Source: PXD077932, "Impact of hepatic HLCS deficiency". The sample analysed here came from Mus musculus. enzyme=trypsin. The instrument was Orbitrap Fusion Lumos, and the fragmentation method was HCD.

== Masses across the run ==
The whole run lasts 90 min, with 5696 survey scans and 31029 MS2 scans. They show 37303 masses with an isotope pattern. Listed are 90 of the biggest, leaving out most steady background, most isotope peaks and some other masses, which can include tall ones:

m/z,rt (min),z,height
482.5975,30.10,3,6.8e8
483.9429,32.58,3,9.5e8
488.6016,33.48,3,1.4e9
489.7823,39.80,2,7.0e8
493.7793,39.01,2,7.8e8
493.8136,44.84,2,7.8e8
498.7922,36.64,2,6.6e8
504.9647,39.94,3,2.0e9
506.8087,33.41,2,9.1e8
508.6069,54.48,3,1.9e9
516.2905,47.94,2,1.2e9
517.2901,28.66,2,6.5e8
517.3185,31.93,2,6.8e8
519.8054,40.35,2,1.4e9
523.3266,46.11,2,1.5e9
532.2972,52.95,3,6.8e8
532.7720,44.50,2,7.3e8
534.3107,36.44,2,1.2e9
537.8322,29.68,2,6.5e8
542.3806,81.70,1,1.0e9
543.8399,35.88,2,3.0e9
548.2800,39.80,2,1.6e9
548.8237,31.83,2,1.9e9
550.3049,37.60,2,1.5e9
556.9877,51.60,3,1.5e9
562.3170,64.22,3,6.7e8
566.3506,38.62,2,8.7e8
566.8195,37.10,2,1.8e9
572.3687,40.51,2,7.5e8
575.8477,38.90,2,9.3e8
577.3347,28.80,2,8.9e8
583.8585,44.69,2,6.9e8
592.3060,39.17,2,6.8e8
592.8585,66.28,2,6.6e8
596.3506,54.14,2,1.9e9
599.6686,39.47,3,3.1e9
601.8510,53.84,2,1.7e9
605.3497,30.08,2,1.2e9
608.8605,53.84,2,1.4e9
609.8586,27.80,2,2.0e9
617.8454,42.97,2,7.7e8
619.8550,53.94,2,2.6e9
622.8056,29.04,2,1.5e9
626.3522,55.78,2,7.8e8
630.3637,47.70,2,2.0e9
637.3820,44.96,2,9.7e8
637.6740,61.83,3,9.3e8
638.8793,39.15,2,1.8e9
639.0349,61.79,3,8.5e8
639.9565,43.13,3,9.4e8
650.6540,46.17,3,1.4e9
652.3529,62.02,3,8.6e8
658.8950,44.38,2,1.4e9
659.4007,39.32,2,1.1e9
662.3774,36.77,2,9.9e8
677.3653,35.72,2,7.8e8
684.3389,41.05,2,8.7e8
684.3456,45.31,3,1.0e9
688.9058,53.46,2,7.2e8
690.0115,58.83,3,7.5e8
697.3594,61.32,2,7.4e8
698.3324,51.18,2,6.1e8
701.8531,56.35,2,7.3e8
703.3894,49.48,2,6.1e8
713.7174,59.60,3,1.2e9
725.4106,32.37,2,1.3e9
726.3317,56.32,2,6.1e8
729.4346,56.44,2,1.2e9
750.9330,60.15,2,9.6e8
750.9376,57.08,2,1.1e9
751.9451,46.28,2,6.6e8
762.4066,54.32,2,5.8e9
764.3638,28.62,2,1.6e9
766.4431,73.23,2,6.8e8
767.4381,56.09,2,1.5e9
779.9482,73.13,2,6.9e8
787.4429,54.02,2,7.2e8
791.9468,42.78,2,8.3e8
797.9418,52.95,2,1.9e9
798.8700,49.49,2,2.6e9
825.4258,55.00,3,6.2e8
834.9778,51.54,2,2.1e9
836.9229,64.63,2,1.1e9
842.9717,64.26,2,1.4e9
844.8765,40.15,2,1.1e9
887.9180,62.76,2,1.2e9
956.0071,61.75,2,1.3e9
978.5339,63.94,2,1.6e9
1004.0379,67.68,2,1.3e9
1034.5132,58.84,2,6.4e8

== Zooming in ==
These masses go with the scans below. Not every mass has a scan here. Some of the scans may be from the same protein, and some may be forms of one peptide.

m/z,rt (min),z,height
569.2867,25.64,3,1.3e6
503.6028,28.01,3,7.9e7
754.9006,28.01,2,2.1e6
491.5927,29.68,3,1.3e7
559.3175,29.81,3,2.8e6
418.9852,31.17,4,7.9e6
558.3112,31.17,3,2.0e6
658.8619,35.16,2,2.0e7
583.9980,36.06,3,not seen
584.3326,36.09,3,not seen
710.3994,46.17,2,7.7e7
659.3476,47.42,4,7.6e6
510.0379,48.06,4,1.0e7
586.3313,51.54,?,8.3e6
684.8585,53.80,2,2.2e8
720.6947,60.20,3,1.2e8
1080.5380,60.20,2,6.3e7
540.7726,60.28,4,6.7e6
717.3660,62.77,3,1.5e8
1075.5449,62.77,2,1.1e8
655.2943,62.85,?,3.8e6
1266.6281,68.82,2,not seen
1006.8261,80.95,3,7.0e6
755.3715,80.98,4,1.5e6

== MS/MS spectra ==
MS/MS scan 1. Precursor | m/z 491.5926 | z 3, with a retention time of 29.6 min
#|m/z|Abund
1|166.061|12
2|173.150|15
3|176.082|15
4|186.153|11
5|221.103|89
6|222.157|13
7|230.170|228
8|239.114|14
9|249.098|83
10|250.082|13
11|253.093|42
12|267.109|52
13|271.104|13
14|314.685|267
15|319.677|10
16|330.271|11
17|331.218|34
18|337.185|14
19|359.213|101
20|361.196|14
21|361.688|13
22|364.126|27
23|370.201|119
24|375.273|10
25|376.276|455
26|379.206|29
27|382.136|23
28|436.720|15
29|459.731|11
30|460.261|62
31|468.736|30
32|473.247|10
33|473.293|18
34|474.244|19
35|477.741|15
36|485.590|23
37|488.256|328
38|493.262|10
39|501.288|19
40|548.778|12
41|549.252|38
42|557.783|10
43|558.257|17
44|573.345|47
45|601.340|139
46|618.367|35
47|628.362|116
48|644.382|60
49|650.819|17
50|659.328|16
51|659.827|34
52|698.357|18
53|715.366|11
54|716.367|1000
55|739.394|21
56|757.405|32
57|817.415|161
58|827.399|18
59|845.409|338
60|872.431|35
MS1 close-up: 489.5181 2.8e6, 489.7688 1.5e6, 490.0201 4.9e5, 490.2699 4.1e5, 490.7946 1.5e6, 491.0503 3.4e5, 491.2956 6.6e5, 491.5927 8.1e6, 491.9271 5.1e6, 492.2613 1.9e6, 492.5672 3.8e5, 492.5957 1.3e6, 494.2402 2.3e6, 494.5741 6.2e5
First choice: (tmt)-EELDEHDK(tmt) (very strong, 99%)
Ions assigned: intact tag (230.17), int. EH-CO (239.11), int. EH-H2O (249.10), int. HD (253.09), int. EH (267.11), y3^2 (314.69), a1 (331.22), b1 (359.21), int. DEH-H2O (364.13), y4-H2O^2 (370.20), y1 (376.28), y4^2 (379.21), int. DEH (382.14), y5^2 (436.72), a2 (460.26), y2-H2O (473.29), prec-H2O^3 (485.59), b2 (488.26), y6^2 (493.26), y7-H2O^2 (548.78), b7^2 (549.25), y7^2 (557.78), a3 (573.35), b3 (601.34), y3 (628.36), b4-H2O (698.36), b4 (716.37), y4-H2O (739.39), y4 (757.41), a5 (817.42), b5-H2O (827.40), b5 (845.41), y5 (872.43)

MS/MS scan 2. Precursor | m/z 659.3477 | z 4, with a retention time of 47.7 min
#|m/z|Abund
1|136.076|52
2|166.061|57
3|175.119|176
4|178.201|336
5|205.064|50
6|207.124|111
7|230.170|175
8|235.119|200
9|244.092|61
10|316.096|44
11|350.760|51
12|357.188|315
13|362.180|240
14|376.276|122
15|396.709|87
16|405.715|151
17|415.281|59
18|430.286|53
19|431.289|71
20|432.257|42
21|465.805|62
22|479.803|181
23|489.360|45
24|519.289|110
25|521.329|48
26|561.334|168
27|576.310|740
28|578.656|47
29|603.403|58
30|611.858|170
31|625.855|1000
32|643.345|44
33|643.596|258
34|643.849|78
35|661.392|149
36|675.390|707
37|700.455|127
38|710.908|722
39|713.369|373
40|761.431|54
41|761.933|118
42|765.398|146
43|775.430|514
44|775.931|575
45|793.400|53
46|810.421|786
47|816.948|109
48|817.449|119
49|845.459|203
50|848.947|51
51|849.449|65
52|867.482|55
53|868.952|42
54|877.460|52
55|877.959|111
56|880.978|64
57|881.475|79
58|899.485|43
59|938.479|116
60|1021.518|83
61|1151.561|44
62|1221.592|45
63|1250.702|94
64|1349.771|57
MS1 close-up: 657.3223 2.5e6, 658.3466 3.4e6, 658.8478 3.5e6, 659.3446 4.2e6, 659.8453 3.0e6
First choice: (tmt)-IK(tmt)EEYEVAEM(ox)GAPHGSASVR (very strong, 99%)
Ions assigned: imm Y (136.08), y1 (175.12), int. M(ox)G (205.06), int. PH-CO (207.12), intact tag (230.17), int. PH (235.12), b2^2 (350.76), y7^2 (357.19), y8-H2O^2 (396.71), y8^2 (405.72), b3^2 (415.28), y4 (432.26), b4^2 (479.80), y5 (519.29), b5^2 (561.33), y6 (576.31), b6^2 (625.86), prec-CH4SO^4 (643.35), b7^2 (675.39), b8^2 (710.91), y7 (713.37), b9^2 (775.43), b9^2 iso1 (775.93), y8-NH3 (793.40), y8 (810.42), b10^2 (848.95), b10^2 iso1 (849.45), b11-NH3^2 (868.95), b11^2 (877.46), y10 (938.48), b14-NH3^2 (1021.52), y13-CH4SO (1221.59), b6 (1250.70), b7 (1349.77)

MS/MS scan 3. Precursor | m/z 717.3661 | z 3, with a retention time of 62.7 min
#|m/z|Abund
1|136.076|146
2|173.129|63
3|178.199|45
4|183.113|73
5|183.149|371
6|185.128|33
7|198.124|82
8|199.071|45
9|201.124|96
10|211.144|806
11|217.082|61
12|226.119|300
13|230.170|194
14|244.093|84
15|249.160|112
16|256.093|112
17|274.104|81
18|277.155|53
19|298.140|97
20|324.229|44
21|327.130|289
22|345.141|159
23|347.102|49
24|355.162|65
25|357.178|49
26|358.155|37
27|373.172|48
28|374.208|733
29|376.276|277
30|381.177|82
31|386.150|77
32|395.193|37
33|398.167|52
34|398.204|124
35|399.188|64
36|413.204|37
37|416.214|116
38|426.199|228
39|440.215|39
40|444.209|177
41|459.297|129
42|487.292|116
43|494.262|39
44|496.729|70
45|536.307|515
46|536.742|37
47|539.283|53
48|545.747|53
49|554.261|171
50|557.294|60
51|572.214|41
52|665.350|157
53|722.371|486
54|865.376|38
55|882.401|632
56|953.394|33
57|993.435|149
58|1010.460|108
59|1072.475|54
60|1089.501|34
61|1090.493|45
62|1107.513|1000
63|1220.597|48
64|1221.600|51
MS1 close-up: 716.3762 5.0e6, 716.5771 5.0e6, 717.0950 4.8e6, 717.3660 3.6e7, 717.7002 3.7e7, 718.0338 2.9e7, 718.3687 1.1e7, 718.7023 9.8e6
First choice: AGDTVIPLYIPQC(cam)GEC(cam)K(tmt) (very strong, 99%)
Ions assigned: imm Y (136.08), int. TV-CO (173.13), int. TV-H2O (183.11), int. IP-CO (183.15), int. PQ-CO (198.12), int. DT-H2O (199.07), int. TV (201.12), int. IP (211.14), int. DT (217.08), int. PQ (226.12), intact tag (230.17), b3 (244.09), int. LY-CO (249.16), int. GDT-H2O (256.09), int. GDT (274.10), int. LY (277.16), int. IPL (324.23), b4-H2O (327.13), b4 (345.14), int. C(cam)GE (347.10), int. GDTV (373.17), int. PLY (374.21), y1 (376.28), int. PQC(cam) (386.15), a5 (416.21), b5-H2O (426.20), b5 (444.21), int. IPLY (487.29), y6-H2O^2 (496.73), y2 (536.31), b6-H2O (539.28), y7-NH3^2 (545.75), y7^2 (554.26), b6 (557.29), int. PQC(cam)GE (572.21), y3 (665.35), y4 (722.37), y5-NH3 (865.38), y5 (882.40), y6-NH3 (993.44), y6 (1010.46), y7-H2O (1089.50), y7-NH3 (1090.49), y7 (1107.51), y8 (1220.60), y8 iso1 (1221.60)

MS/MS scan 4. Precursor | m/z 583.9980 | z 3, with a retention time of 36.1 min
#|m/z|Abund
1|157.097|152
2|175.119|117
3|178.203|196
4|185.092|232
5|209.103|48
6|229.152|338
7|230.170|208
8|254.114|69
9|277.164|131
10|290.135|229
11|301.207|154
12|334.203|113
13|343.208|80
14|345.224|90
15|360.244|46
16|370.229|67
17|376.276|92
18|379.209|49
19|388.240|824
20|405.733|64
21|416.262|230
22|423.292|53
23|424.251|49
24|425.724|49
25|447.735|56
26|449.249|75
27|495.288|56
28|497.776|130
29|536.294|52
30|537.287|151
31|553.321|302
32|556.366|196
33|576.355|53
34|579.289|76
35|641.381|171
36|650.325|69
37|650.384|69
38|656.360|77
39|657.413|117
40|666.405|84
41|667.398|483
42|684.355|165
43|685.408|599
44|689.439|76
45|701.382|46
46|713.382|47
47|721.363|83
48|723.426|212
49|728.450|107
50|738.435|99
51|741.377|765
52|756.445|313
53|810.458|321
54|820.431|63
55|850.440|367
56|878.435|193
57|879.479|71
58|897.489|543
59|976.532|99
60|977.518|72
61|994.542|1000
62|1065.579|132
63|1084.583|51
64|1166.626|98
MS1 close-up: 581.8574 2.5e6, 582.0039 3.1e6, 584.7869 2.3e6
First choice: (tmt)-ASPVTAPSSGLHAAVR (very strong, 99%)
Ions assigned: int. SP-CO (157.10), y1 (175.12), int. SP (185.09), int. HA (209.10), intact tag (230.17), y5^2 (277.16), b1 (301.21), y3 (345.22), a2 (360.24), b2-H2O (370.23), int. GLHA (379.21), b2 (388.24), y8^2 (405.73), y4 (416.26), y9^2 (449.25), y10^2 (497.78), y5-NH3 (536.29), y5 (553.32), int. PSSGLH (579.29), a5 (657.41), y6 (666.41), b5-H2O (667.40), b5 (685.41), y7 (723.43), a6 (728.45), b6-H2O (738.44), b6 (756.45), y8 (810.46), y9-H2O (879.48), y9 (897.49), y10-H2O (976.53), y10-NH3 (977.52), y10 (994.54), y11 (1065.58), b10 (1084.58), y12 (1166.63)

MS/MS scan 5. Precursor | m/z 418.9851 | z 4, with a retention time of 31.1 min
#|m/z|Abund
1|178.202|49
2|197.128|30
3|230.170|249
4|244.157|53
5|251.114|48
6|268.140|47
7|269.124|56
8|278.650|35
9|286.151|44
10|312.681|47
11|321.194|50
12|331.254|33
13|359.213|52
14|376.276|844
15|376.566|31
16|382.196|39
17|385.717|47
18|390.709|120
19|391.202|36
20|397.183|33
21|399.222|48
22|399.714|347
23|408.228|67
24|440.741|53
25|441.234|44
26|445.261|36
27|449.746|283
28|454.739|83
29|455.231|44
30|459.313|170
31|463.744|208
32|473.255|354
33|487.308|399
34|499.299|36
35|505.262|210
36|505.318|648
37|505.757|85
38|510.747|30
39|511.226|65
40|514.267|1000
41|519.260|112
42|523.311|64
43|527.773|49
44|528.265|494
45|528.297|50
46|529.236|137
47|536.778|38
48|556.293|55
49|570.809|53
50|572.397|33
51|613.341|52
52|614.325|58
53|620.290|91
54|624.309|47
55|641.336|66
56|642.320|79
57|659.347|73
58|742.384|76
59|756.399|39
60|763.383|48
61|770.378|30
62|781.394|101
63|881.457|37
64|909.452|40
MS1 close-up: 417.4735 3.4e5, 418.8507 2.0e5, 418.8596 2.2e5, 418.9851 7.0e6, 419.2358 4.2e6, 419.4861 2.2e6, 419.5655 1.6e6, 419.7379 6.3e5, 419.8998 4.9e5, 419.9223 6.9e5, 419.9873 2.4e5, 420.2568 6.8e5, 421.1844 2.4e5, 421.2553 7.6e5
First choice: ERENLRQEIEK(tmt) (very strong, 99%)
Ions assigned: intact tag (230.17), y2-H2O^2 (244.16), b2-H2O (268.14), b2-NH3 (269.12), b2 (286.15), y1 (376.28), b6-H2O^2 (390.71), b6-NH3^2 (391.20), b3-H2O (397.18), b6^2 (399.71), b7-H2O^2 (454.74), b7-NH3^2 (455.23), b7^2 (463.74), y2-H2O (487.31), y2 (505.32), b4-H2O (511.23), b8-H2O^2 (519.26), b8^2 (528.27), b4 (529.24), a5 (614.33), b5-H2O (624.31), b5 (642.32), b6-NH3 (781.39), b7-NH3 (909.45)

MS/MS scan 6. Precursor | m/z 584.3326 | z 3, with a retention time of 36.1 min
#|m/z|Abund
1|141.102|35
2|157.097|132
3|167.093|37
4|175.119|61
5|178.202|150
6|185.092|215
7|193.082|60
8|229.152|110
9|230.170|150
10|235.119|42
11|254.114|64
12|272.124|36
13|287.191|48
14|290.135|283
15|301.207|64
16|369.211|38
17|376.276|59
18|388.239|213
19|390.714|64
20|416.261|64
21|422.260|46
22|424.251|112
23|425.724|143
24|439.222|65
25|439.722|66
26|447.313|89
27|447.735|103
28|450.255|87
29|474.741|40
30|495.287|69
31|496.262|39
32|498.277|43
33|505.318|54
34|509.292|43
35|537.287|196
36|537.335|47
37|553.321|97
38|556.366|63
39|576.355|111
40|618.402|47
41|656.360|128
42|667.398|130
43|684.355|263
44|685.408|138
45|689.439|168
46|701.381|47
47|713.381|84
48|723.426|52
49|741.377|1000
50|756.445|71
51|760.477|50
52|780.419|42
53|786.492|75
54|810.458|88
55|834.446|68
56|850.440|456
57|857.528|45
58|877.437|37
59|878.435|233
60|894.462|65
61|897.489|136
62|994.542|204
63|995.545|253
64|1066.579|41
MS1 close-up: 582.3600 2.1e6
First choice: (tmt)-ASPVTAPSSGLHAAVR at M+1 (very strong, 99%)
Ions assigned: y1 (175.12), intact tag (230.17), b1 (301.21), b2 (388.24), y4 (416.26), y5 (553.32), b5-H2O (667.40), b5 (685.41), y7 (723.43), b6 (756.45), y8 (810.46), y9 (897.49), y10 (994.54), y10 iso1 (995.55), b10-H2O (1066.58)

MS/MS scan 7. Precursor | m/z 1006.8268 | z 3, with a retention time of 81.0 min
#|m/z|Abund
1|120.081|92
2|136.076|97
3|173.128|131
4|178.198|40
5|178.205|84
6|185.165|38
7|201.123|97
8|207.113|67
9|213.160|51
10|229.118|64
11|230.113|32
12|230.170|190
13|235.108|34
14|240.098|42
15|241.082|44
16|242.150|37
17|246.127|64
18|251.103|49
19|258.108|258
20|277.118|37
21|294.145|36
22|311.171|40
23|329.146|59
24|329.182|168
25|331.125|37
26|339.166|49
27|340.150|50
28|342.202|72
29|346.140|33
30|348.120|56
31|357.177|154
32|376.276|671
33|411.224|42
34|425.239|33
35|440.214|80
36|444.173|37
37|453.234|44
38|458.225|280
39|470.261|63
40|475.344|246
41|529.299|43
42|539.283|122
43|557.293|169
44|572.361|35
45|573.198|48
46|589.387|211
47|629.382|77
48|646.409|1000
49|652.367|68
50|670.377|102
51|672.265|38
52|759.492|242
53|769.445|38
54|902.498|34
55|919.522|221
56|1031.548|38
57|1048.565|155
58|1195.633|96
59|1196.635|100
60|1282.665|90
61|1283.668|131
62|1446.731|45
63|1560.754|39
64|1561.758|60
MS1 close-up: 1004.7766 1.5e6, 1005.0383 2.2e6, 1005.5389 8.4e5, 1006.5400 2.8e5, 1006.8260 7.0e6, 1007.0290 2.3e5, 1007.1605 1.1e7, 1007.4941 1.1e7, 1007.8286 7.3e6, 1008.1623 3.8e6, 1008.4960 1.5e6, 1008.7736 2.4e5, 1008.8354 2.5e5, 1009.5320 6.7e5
First choice: SIQEVLVEMTDGGVDYSFEC(cam)IGNVK(tmt) (very strong, 99%)
Ions assigned: imm F (120.08), imm Y (136.08), a2 (173.13), int. VL-CO (185.17), b2 (201.12), int. SF-CO (207.11), int. VL (213.16), int. EV (229.12), int. QE-CO (230.11), intact tag (230.17), int. SF (235.11), int. QE-H2O (240.10), int. IQ (242.15), int. YS (251.10), int. QE (258.11), int. FE (277.12), b3-H2O (311.17), int. DGGV (329.15), b3 (329.18), int. TDGG (331.13), int. QEV-H2O (339.17), int. EVL (342.20), int. MTD (348.12), int. QEV (357.18), y1 (376.28), b4-H2O (440.21), b4 (458.23), int. IQEV (470.26), y2 (475.34), a5 (529.30), b5-H2O (539.28), b5 (557.29), y3-NH3 (572.36), y3 (589.39), y4-NH3 (629.38), y4 (646.41), b6-H2O (652.37), b6 (670.38), y5 (759.49), b7 (769.45), y6-NH3 (902.50), y6 (919.52), y7-NH3 (1031.55), y7 (1048.57), y8 (1195.63), y8 iso1 (1196.64), y9 (1282.67), y9 iso1 (1283.67), y11 (1560.75), y11 iso1 (1561.76)

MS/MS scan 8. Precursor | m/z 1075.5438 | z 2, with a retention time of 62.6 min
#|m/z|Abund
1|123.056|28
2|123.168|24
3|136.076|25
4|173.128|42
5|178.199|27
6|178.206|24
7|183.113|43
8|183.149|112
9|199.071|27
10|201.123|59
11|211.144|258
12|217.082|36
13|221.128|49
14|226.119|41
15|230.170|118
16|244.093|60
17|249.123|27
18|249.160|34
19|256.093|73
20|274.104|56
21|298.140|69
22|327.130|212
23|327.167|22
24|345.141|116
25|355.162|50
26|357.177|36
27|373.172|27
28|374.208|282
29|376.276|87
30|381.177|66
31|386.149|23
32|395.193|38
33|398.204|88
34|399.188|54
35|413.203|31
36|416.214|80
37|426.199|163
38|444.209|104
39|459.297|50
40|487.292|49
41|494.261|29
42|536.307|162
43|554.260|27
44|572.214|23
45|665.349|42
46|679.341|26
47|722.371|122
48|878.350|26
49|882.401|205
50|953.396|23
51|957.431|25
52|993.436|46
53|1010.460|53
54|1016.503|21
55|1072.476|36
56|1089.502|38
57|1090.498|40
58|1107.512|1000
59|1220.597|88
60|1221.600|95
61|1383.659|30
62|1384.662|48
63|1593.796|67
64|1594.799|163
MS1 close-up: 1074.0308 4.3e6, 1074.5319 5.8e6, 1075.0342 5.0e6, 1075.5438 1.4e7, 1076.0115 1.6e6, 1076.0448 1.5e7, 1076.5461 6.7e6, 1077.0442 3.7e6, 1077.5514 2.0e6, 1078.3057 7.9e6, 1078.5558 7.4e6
Same neutral mass as scan 3, in a different charge state and at about the same time. The peaks in common include scan 3's y1, y2, y3, y4, y5, y6, y7 and y8.
First choice: AGDTVIPLYIPQC(cam)GEC(cam)K(tmt) (very strong, 99%)
Ions assigned: imm Y (136.08), int. TV-CO (173.13), int. TV-H2O (183.11), int. IP-CO (183.15), int. DT-H2O (199.07), int. TV (201.12), int. IP (211.14), int. DT (217.08), int. PQ (226.12), intact tag (230.17), b3 (244.09), int. GDT-H2O (256.09), int. GDT (274.10), b4-H2O (327.13), b4 (345.14), int. GDTV (373.17), int. PLY (374.21), y1 (376.28), int. PQC(cam) (386.15), a5 (416.21), b5-H2O (426.20), b5 (444.21), int. IPLY (487.29), y2 (536.31), int. PQC(cam)GE (572.21), y3 (665.35), y4 (722.37), y5 (882.40), y6-NH3 (993.44), y6 (1010.46), y7-H2O (1089.50), y7-H2O iso1 (1090.50), y7 (1107.51), y8 (1220.60), y8 iso1 (1221.60), y9 (1383.66), y9 iso1 (1384.66), y11 (1593.80)

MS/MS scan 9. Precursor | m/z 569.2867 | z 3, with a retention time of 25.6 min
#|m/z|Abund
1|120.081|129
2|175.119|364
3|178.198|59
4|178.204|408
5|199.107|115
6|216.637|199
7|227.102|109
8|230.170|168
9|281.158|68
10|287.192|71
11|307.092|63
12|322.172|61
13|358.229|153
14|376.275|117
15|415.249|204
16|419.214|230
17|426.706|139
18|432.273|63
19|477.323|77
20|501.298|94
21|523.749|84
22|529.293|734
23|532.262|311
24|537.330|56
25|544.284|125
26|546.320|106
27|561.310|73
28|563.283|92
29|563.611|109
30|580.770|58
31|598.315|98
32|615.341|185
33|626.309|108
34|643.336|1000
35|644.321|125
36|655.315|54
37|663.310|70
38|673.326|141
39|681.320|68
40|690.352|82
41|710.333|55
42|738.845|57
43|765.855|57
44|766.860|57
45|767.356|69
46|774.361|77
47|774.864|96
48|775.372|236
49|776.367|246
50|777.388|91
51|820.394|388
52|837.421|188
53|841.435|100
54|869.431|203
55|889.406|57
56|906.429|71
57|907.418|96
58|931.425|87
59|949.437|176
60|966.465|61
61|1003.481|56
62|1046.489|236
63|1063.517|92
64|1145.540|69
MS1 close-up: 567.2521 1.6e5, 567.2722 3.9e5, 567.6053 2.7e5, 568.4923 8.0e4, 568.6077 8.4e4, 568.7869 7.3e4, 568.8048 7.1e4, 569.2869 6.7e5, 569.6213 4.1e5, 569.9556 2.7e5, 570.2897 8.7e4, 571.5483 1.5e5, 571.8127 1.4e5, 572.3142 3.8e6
First choice: (tmt)-GAGNNPEFEETRR (very strong, 99%)
Ions assigned: imm F (120.08), y1 (175.12), int. PE-CO (199.11), y3^2 (216.64), int. PE (227.10), intact tag (230.17), y4^2 (281.16), b1 (287.19), b2 (358.23), b3 (415.25), y6^2 (419.21), a4 (501.30), y8-NH3^2 (523.75), b4 (529.29), y8^2 (532.26), y4-NH3 (544.28), y4 (561.31), prec-H2O^3 (563.28), prec-NH3^3 (563.61), y9-NH3^2 (580.77), a5 (615.34), b5-NH3 (626.31), b5 (643.34), y5-NH3 (673.33), y5 (690.35), y12^2 (710.33), y6-NH3 (820.39), y6 (837.42), a7 (841.44), b7 (869.43), y7-NH3 (949.44), y7 (966.47), y8-NH3 (1046.49), y8 (1063.52), b9 (1145.54)

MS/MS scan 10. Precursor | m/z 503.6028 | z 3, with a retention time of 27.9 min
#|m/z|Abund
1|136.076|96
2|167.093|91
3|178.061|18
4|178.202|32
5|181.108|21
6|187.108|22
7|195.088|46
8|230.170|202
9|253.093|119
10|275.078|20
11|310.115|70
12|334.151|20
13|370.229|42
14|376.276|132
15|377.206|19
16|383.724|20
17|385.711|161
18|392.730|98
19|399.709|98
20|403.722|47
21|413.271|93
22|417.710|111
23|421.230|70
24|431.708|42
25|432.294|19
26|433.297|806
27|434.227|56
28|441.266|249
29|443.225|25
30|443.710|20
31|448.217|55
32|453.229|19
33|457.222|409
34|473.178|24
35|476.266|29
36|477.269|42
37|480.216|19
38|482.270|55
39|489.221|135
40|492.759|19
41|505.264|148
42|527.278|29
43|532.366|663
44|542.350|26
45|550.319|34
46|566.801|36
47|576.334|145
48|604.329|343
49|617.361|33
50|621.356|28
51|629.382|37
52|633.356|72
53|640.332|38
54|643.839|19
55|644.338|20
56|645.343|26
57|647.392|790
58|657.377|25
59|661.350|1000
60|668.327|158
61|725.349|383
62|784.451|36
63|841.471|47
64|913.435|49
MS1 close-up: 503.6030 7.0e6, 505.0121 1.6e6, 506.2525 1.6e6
First choice: (tmt)-M(ox)GAYGHDVGK(tmt) (very strong, 99%)
Ions assigned: imm Y (136.08), int. GH-CO (167.09), int. GH (195.09), intact tag (230.17), int. HD (253.09), int. GHD (310.12), b2-CH4SO (370.23), y1 (376.28), b1 (377.21), y5-H2O^2 (383.72), y5^2 (392.73), b6^2 (431.71), y2 (433.30), b2 (434.23), b3-CH4SO (441.27), int. YGHD (473.18), a3 (477.27), b7-H2O^2 (480.22), prec-CH4SO^3 (482.27), b7^2 (489.22), b3 (505.26), y3 (532.37), y9^2 (566.80), b4-CH4SO (604.33), y4-H2O (629.38), a4 (640.33), y4 (647.39), b5-CH4SO (661.35), b4 (668.33), b5 (725.35), y5 (784.45), y6 (841.47), b7-CH4SO (913.44)

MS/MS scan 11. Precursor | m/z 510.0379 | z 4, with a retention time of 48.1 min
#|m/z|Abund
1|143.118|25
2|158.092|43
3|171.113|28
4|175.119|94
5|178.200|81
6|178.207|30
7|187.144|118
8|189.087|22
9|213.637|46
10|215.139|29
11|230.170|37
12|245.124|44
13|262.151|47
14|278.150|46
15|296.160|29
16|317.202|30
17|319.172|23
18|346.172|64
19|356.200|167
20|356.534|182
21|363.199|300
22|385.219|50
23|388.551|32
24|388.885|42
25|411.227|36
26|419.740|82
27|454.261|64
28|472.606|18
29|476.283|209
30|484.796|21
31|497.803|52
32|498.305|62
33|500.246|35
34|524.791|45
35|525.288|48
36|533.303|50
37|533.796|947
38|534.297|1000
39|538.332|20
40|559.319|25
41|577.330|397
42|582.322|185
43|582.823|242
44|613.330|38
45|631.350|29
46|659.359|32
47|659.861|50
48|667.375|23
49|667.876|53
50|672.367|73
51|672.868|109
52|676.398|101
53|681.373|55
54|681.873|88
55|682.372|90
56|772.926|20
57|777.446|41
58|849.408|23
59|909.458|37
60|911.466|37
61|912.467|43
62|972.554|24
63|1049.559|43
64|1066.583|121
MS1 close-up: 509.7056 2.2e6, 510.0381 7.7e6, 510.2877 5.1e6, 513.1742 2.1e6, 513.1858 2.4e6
First choice: (tmt)-SHLDRIDPPTVTITSR (very strong, 99%)
Ions assigned: y1-NH3 (158.09), y1 (175.12), int. TI-CO (187.14), int. TS (189.09), int. TI (215.14), intact tag (230.17), y2-NH3 (245.12), y2 (262.15), int. PPT-H2O (278.15), int. PPT (296.16), b1 (317.20), y3-NH3 (346.17), b7^3 (356.20), b7^3 iso1 (356.53), y3 (363.20), int. LDR (385.22), b8^3 (388.55), b8^3 iso1 (388.89), b5-NH3^2 (411.23), b5^2 (419.74), b2 (454.26), y4 (476.28), int. LDRI (498.31), int. DRID (500.25), b7-H2O^2 (524.79), b7-H2O^2 iso1 (525.29), b7^2 (533.80), b7^2 iso1 (534.30), y5-H2O (559.32), y5 (577.33), b8^2 (582.32), b8^2 iso1 (582.82), b10-H2O^2 (672.37), b10-H2O^2 iso1 (672.87), y6 (676.40), b10^2 (681.37), b10^2 iso1 (681.87), b4 (682.37), y7 (777.45), b7-NH3 (1049.56), b7 (1066.58)

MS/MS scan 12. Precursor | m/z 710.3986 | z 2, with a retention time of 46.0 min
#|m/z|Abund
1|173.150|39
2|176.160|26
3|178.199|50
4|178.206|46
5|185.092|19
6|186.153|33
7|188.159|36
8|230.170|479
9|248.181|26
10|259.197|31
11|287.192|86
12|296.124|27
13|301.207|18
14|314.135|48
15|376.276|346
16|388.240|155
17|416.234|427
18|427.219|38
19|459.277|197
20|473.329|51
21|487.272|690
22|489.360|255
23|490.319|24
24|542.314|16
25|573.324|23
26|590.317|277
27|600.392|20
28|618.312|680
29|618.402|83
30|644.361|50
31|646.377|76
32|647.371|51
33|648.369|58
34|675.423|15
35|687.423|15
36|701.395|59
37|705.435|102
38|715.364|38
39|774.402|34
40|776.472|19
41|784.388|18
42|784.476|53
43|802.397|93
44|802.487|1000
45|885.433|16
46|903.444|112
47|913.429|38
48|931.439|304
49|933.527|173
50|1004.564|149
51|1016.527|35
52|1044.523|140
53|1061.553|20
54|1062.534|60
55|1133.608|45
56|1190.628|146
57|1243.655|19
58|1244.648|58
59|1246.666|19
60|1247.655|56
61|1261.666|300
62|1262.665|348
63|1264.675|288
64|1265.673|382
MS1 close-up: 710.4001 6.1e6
First choice: (tmt)-GEAMPSELK(tmt) (very strong, 99%)
Ions assigned: int. PS (185.09), intact tag (230.17), a1 (259.20), b1 (287.19), int. PSE-H2O (296.12), int. PSE (314.14), y1 (376.28), a2 (388.24), b2 (416.23), int. PSEL (427.22), a3 (459.28), b3 (487.27), y2 (489.36), a4 (590.32), y3-H2O (600.39), b4 (618.31), y3 (618.40), y4-H2O (687.42), prec-H2O^2 (701.40), y4 (705.44), b5 (715.36), a6 (774.40), b6-H2O (784.39), y5-H2O (784.48), b6 (802.40), y5 (802.49), a7 (903.44), b7-H2O (913.43), b7 (931.44), y6 (933.53), y7 (1004.56), a8 (1016.53), b8 (1044.52), y8 (1133.61)

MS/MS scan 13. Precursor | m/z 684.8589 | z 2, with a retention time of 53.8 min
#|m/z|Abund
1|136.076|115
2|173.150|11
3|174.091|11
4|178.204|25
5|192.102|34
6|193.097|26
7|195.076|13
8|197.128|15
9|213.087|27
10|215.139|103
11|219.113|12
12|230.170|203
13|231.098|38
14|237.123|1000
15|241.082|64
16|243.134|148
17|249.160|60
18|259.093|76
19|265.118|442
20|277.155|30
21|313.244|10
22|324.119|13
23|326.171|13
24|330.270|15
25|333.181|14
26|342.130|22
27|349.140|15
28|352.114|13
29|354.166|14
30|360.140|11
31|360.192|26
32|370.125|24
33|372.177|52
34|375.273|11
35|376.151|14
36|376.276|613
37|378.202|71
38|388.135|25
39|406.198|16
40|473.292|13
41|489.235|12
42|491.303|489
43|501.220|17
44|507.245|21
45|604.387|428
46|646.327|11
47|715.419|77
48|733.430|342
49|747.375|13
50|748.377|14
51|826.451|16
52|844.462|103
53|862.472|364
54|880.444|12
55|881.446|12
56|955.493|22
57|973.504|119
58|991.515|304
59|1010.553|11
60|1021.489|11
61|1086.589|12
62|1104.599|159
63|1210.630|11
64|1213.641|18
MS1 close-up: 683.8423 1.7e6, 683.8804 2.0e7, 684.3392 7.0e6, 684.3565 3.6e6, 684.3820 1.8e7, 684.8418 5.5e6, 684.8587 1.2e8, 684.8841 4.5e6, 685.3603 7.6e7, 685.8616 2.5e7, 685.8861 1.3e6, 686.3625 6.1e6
First choice: TYLEEELDK(tmt) (very strong, 99%)
Ions assigned: imm Y (136.08), int. LE-CO (215.14), intact tag (230.17), int. EE-CO (231.10), a2 (237.12), int. EE-H2O (241.08), int. LE (243.13), int. YL-CO (249.16), int. EE (259.09), b2 (265.12), int. YL (277.16), int. LEE-H2O (354.17), b3-H2O (360.19), int. EEE-H2O (370.13), int. LEE (372.18), y1 (376.28), b3 (378.20), int. EEE (388.14), int. YLE (406.20), y2-H2O (473.29), b4-H2O (489.24), y2 (491.30), int. LEEE (501.22), b4 (507.25), y3 (604.39), y4-H2O (715.42), y4 (733.43), y5-H2O (844.46), y5 (862.47), y6-H2O (973.50), y6 (991.52), y7-H2O (1086.59), y7 (1104.60)

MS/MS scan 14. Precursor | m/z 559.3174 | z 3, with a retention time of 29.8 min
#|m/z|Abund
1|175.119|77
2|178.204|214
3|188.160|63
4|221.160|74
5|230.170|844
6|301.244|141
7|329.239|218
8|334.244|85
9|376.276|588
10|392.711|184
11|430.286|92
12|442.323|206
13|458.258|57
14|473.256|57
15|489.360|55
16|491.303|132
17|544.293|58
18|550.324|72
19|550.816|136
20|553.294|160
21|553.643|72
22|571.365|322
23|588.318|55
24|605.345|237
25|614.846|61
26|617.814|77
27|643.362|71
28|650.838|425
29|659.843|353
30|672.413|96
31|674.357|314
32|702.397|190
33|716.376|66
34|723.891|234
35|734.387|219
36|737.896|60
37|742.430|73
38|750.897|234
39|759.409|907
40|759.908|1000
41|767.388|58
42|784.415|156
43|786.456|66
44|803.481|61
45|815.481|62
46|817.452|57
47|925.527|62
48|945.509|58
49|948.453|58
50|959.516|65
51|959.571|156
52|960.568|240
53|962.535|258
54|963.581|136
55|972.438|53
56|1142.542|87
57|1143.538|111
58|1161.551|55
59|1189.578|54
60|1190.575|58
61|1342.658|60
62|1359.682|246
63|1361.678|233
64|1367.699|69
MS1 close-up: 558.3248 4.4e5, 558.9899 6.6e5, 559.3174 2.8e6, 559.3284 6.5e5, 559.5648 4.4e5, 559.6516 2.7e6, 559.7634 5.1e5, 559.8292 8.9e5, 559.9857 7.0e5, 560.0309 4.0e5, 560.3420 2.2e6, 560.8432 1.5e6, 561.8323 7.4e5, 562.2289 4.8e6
First choice: (tmt)-VIETNRENDK(tmt) (very strong, 99%)
Ions assigned: intact tag (230.17), a1 (301.24), b1 (329.24), y1 (376.28), b2 (442.32), y2 (491.30), y7-H2O^2 (544.29), y7^2 (553.29), prec-NH3^3 (553.64), b3 (571.37), y3-NH3 (588.32), y3 (605.35), y8^2 (617.81), b9^2 (650.84), b4 (672.41), y9^2 (674.36), y4-H2O (716.38), y4 (734.39), b5 (786.46), b6-NH3 (925.53)

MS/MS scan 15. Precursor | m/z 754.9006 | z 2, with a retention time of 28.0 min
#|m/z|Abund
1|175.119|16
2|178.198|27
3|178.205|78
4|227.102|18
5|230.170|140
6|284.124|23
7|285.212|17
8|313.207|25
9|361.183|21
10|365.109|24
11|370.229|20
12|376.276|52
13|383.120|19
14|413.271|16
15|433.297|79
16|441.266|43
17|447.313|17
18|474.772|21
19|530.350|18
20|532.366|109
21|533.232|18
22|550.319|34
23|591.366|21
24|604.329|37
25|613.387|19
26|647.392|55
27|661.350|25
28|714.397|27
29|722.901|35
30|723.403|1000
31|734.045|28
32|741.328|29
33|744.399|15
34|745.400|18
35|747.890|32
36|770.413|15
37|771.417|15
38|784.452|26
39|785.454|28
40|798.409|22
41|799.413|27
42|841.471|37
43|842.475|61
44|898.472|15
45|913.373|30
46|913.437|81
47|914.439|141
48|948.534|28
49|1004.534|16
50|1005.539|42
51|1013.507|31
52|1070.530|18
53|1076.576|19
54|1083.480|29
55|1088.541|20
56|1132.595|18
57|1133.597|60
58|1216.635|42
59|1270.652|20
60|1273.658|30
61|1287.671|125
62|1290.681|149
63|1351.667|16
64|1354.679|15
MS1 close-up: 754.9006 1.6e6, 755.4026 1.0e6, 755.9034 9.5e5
The same neutral mass as scan 10, at another charge and at about the same time. The peaks in common include scan 10's y1, y2, y3, y4, y5 and y6.
First choice: (tmt)-M(ox)GAYGHDVGK(tmt) (strong, 90%)
Ions assigned: intact tag (230.17), b2-CH4SO (370.23), y1 (376.28), y2 (433.30), b3-CH4SO (441.27), y3 (532.37), b4-CH4SO (604.33), y4 (647.39), b5-CH4SO (661.35), prec-CH4SO^2 (722.90), y5 (784.45), b6-CH4SO (798.41), y6 (841.47), b7-CH4SO (913.44), y7 (1004.53), y9 (1132.60)

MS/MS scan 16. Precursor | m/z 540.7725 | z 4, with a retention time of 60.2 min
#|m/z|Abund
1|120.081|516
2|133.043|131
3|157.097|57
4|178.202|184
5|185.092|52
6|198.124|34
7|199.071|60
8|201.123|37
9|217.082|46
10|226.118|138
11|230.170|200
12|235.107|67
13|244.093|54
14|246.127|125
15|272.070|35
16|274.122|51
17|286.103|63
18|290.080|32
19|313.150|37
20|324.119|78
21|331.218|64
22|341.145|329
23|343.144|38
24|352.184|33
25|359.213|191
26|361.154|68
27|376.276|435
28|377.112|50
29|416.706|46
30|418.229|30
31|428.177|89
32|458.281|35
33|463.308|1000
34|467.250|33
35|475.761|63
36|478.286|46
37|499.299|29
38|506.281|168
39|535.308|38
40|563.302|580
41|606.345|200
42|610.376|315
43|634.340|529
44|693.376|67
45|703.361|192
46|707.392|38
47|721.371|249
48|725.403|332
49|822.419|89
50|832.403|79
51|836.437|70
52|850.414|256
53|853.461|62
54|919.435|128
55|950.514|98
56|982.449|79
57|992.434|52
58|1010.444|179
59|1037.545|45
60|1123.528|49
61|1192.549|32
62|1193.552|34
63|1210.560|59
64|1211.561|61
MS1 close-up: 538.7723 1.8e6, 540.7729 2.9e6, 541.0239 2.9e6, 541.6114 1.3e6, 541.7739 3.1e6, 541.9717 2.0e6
First choice: (tmt)-EFGASEC(cam)ISPQDFSK(tmt) (very strong, 99%)
Ions assigned: imm F (120.08), imm C(cam) (133.04), int. SP-CO (157.10), int. SP (185.09), int. PQ-CO (198.12), int. SE-H2O (199.07), int. IS (201.12), int. SE (217.08), int. PQ (226.12), intact tag (230.17), int. FS (235.11), int. QD (244.09), int. C(cam)I-CO (246.13), int. EC(cam)-H2O (272.07), int. C(cam)I (274.12), int. EC(cam) (290.08), int. SPQ (313.15), a1 (331.22), int. PQD (341.15), int. C(cam)IS-H2O (343.14), b1 (359.21), int. C(cam)IS (361.15), y1 (376.28), int. SEC(cam) (377.11), y5-H2O^2 (418.23), int. SPQD (428.18), y2 (463.31), y6-NH3^2 (467.25), y6^2 (475.76), a2 (478.29), b2 (506.28), a3 (535.31), b3 (563.30), a4 (606.35), y3 (610.38), b4 (634.34), a5 (693.38), b5-H2O (703.36), y4-H2O (707.39), b5 (721.37), y4 (725.40), a6 (822.42), b6-H2O (832.40), y5-NH3 (836.44), b6 (850.41), y5 (853.46), y6 (950.51), a7 (982.45), b7-H2O (992.43), b7 (1010.44), y7 (1037.55), b8 (1123.53), b9-H2O (1192.55), b9-H2O iso1 (1193.55), b9 (1210.56), b9 iso1 (1211.56)

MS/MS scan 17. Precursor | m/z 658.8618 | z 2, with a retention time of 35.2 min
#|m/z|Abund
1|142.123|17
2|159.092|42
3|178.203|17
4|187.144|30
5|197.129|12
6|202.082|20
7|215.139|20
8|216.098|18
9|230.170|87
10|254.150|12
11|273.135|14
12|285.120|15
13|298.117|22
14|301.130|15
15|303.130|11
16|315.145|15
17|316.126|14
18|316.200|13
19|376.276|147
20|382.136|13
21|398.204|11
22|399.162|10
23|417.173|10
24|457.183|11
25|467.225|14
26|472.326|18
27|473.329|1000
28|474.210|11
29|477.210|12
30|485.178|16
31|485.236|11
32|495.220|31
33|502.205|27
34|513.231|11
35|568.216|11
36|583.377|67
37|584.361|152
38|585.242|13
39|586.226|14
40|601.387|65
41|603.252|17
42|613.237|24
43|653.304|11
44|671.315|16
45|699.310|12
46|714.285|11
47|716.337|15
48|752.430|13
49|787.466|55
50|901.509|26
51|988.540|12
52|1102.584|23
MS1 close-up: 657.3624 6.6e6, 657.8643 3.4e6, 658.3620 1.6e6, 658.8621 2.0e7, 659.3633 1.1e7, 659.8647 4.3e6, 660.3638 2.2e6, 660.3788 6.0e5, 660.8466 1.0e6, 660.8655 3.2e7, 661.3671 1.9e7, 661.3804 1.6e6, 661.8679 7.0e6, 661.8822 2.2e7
First choice: LTGGSNWQPK(tmt) (very strong, 99%)
Ions assigned: imm W (159.09), a2 (187.14), b2-H2O (197.13), int. SN (202.08), b2 (215.14), int. TGG (216.10), intact tag (230.17), b3-H2O (254.15), int. NW-CO (273.14), int. NW (301.13), int. TGGS (303.13), int. WQ (315.15), int. GGSN (316.13), y1 (376.28), b5-H2O (398.20), y2 (473.33), b6-NH3 (513.23), y3-H2O (583.38), y3-NH3 (584.36), y3 (601.39), b7-NH3 (699.31), b7 (716.34), y4 (787.47), y5 (901.51), y6 (988.54), y8 (1102.58)

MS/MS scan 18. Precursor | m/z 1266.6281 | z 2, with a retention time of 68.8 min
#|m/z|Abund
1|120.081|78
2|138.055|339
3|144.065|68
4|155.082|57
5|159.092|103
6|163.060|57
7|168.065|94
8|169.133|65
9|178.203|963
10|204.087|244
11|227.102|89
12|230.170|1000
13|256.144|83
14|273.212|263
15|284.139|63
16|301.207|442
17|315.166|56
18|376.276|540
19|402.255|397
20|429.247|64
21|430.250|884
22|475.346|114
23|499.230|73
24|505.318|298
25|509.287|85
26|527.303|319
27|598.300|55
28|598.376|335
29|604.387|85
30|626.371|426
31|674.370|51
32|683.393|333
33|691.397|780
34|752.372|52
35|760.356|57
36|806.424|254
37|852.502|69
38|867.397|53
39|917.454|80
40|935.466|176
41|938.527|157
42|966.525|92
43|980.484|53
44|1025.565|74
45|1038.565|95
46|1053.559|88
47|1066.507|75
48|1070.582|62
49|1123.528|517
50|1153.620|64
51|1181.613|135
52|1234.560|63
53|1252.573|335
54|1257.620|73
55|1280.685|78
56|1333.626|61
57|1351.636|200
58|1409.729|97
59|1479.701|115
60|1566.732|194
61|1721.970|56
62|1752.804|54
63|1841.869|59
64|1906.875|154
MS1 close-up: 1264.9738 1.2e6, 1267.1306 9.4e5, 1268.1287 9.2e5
First choice: (tmt)-AEPVGPWSQVEGMEDWEK(tmt) (very strong, 99%)
Ions assigned: int. GP (155.08), imm W (159.09), int. EP (227.10), intact tag (230.17), int. PW-CO (256.14), a1 (273.21), int. PW (284.14), b1 (301.21), int. SQV (315.17), y1 (376.28), a2 (402.26), b2 (430.25), int. PWSQ (499.23), y2 (505.32), b3-H2O (509.29), b3 (527.30), int. PWSQV (598.30), a4 (598.38), b4 (626.37), y3-NH3 (674.37), b5 (683.39), y3 (691.40), y4 (806.42), y5-H2O (917.45), y5 (935.47), a7 (938.53), b7 (966.53), a8 (1025.57), b8 (1053.56), y6 (1066.51), y7 (1123.53), a9 (1153.62), b9 (1181.61), y8-H2O (1234.56), y8 (1252.57), prec-H2O^2 (1257.62), b10 (1280.69), y9-H2O (1333.63), y9 (1351.64), b11 (1409.73), y10 (1479.70), y11 (1566.73), y12 (1752.80), b15 (1841.87), y14 (1906.88)

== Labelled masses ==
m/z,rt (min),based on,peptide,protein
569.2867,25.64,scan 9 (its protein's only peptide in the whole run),(tmt)-GAGNNPEFEETRR,Limd1 (rests on one peptide)
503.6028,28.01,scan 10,(tmt)-M(ox)GAYGHDVGK(tmt),Kynu
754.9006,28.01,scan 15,(tmt)-M(ox)GAYGHDVGK(tmt),Kynu
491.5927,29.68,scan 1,(tmt)-EELDEHDK(tmt),Thrap3
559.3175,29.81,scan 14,(tmt)-VIETNRENDK(tmt),Dsp
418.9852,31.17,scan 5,ERENLRQEIEK(tmt),Dsp
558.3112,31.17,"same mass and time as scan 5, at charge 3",ERENLRQEIEK(tmt),Dsp
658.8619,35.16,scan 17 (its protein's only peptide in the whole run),LTGGSNWQPK(tmt),Picalm (rests on one peptide)
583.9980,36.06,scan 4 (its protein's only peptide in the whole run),(tmt)-ASPVTAPSSGLHAAVR,Nhsl3 (rests on one peptide)
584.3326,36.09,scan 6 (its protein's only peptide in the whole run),(tmt)-ASPVTAPSSGLHAAVR at M+1,Nhsl3 (rests on one peptide)
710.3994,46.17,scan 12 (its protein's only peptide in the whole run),(tmt)-GEAMPSELK(tmt),Grhpr (rests on one peptide)
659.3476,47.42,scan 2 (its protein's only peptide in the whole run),(tmt)-IK(tmt)EEYEVAEM(ox)GAPHGSASVR,Ifitm3 (rests on one peptide)
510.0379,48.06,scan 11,(tmt)-SHLDRIDPPTVTITSR,Azgp1
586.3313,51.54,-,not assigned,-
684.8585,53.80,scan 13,TYLEEELDK(tmt),Kynu
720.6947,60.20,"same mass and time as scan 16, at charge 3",(tmt)-EFGASEC(cam)ISPQDFSK(tmt),Adh5
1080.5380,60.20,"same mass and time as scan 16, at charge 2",(tmt)-EFGASEC(cam)ISPQDFSK(tmt),Adh5
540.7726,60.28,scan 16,(tmt)-EFGASEC(cam)ISPQDFSK(tmt),Adh5
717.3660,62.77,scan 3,AGDTVIPLYIPQC(cam)GEC(cam)K(tmt),Adh5
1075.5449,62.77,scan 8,AGDTVIPLYIPQC(cam)GEC(cam)K(tmt),Adh5
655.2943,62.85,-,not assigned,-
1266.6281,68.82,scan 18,(tmt)-AEPVGPWSQVEGMEDWEK(tmt),Azgp1
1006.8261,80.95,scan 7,SIQEVLVEMTDGGVDYSFEC(cam)IGNVK(tmt),Adh5
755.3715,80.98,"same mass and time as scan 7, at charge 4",SIQEVLVEMTDGGVDYSFEC(cam)IGNVK(tmt),Adh5

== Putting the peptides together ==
- Scans 3, 7, 8 and 16: 3 peptides of Alcohol dehydrogenase class-3 (Adh5, P28474). These scans cover residues 85-101 and 234-273 of its 374 residues.
- Scans 5 and 14: 2 peptides of Desmoplakin (Dsp, E9Q557). These scans cover residues 666-675 and 1788-1798 of its 2883 residues.
- Scans 10, 13 and 15: 2 peptides of Kynureninase (Kynu, Q9CXF0). These scans cover residues 85-93 and 97-106 of its 464 residues.
- Scans 11 and 18: 2 peptides of Zinc-alpha-2-glycoprotein (Azgp1, Q64726). These scans cover residues 63-80 and 194-209 of its 307 residues.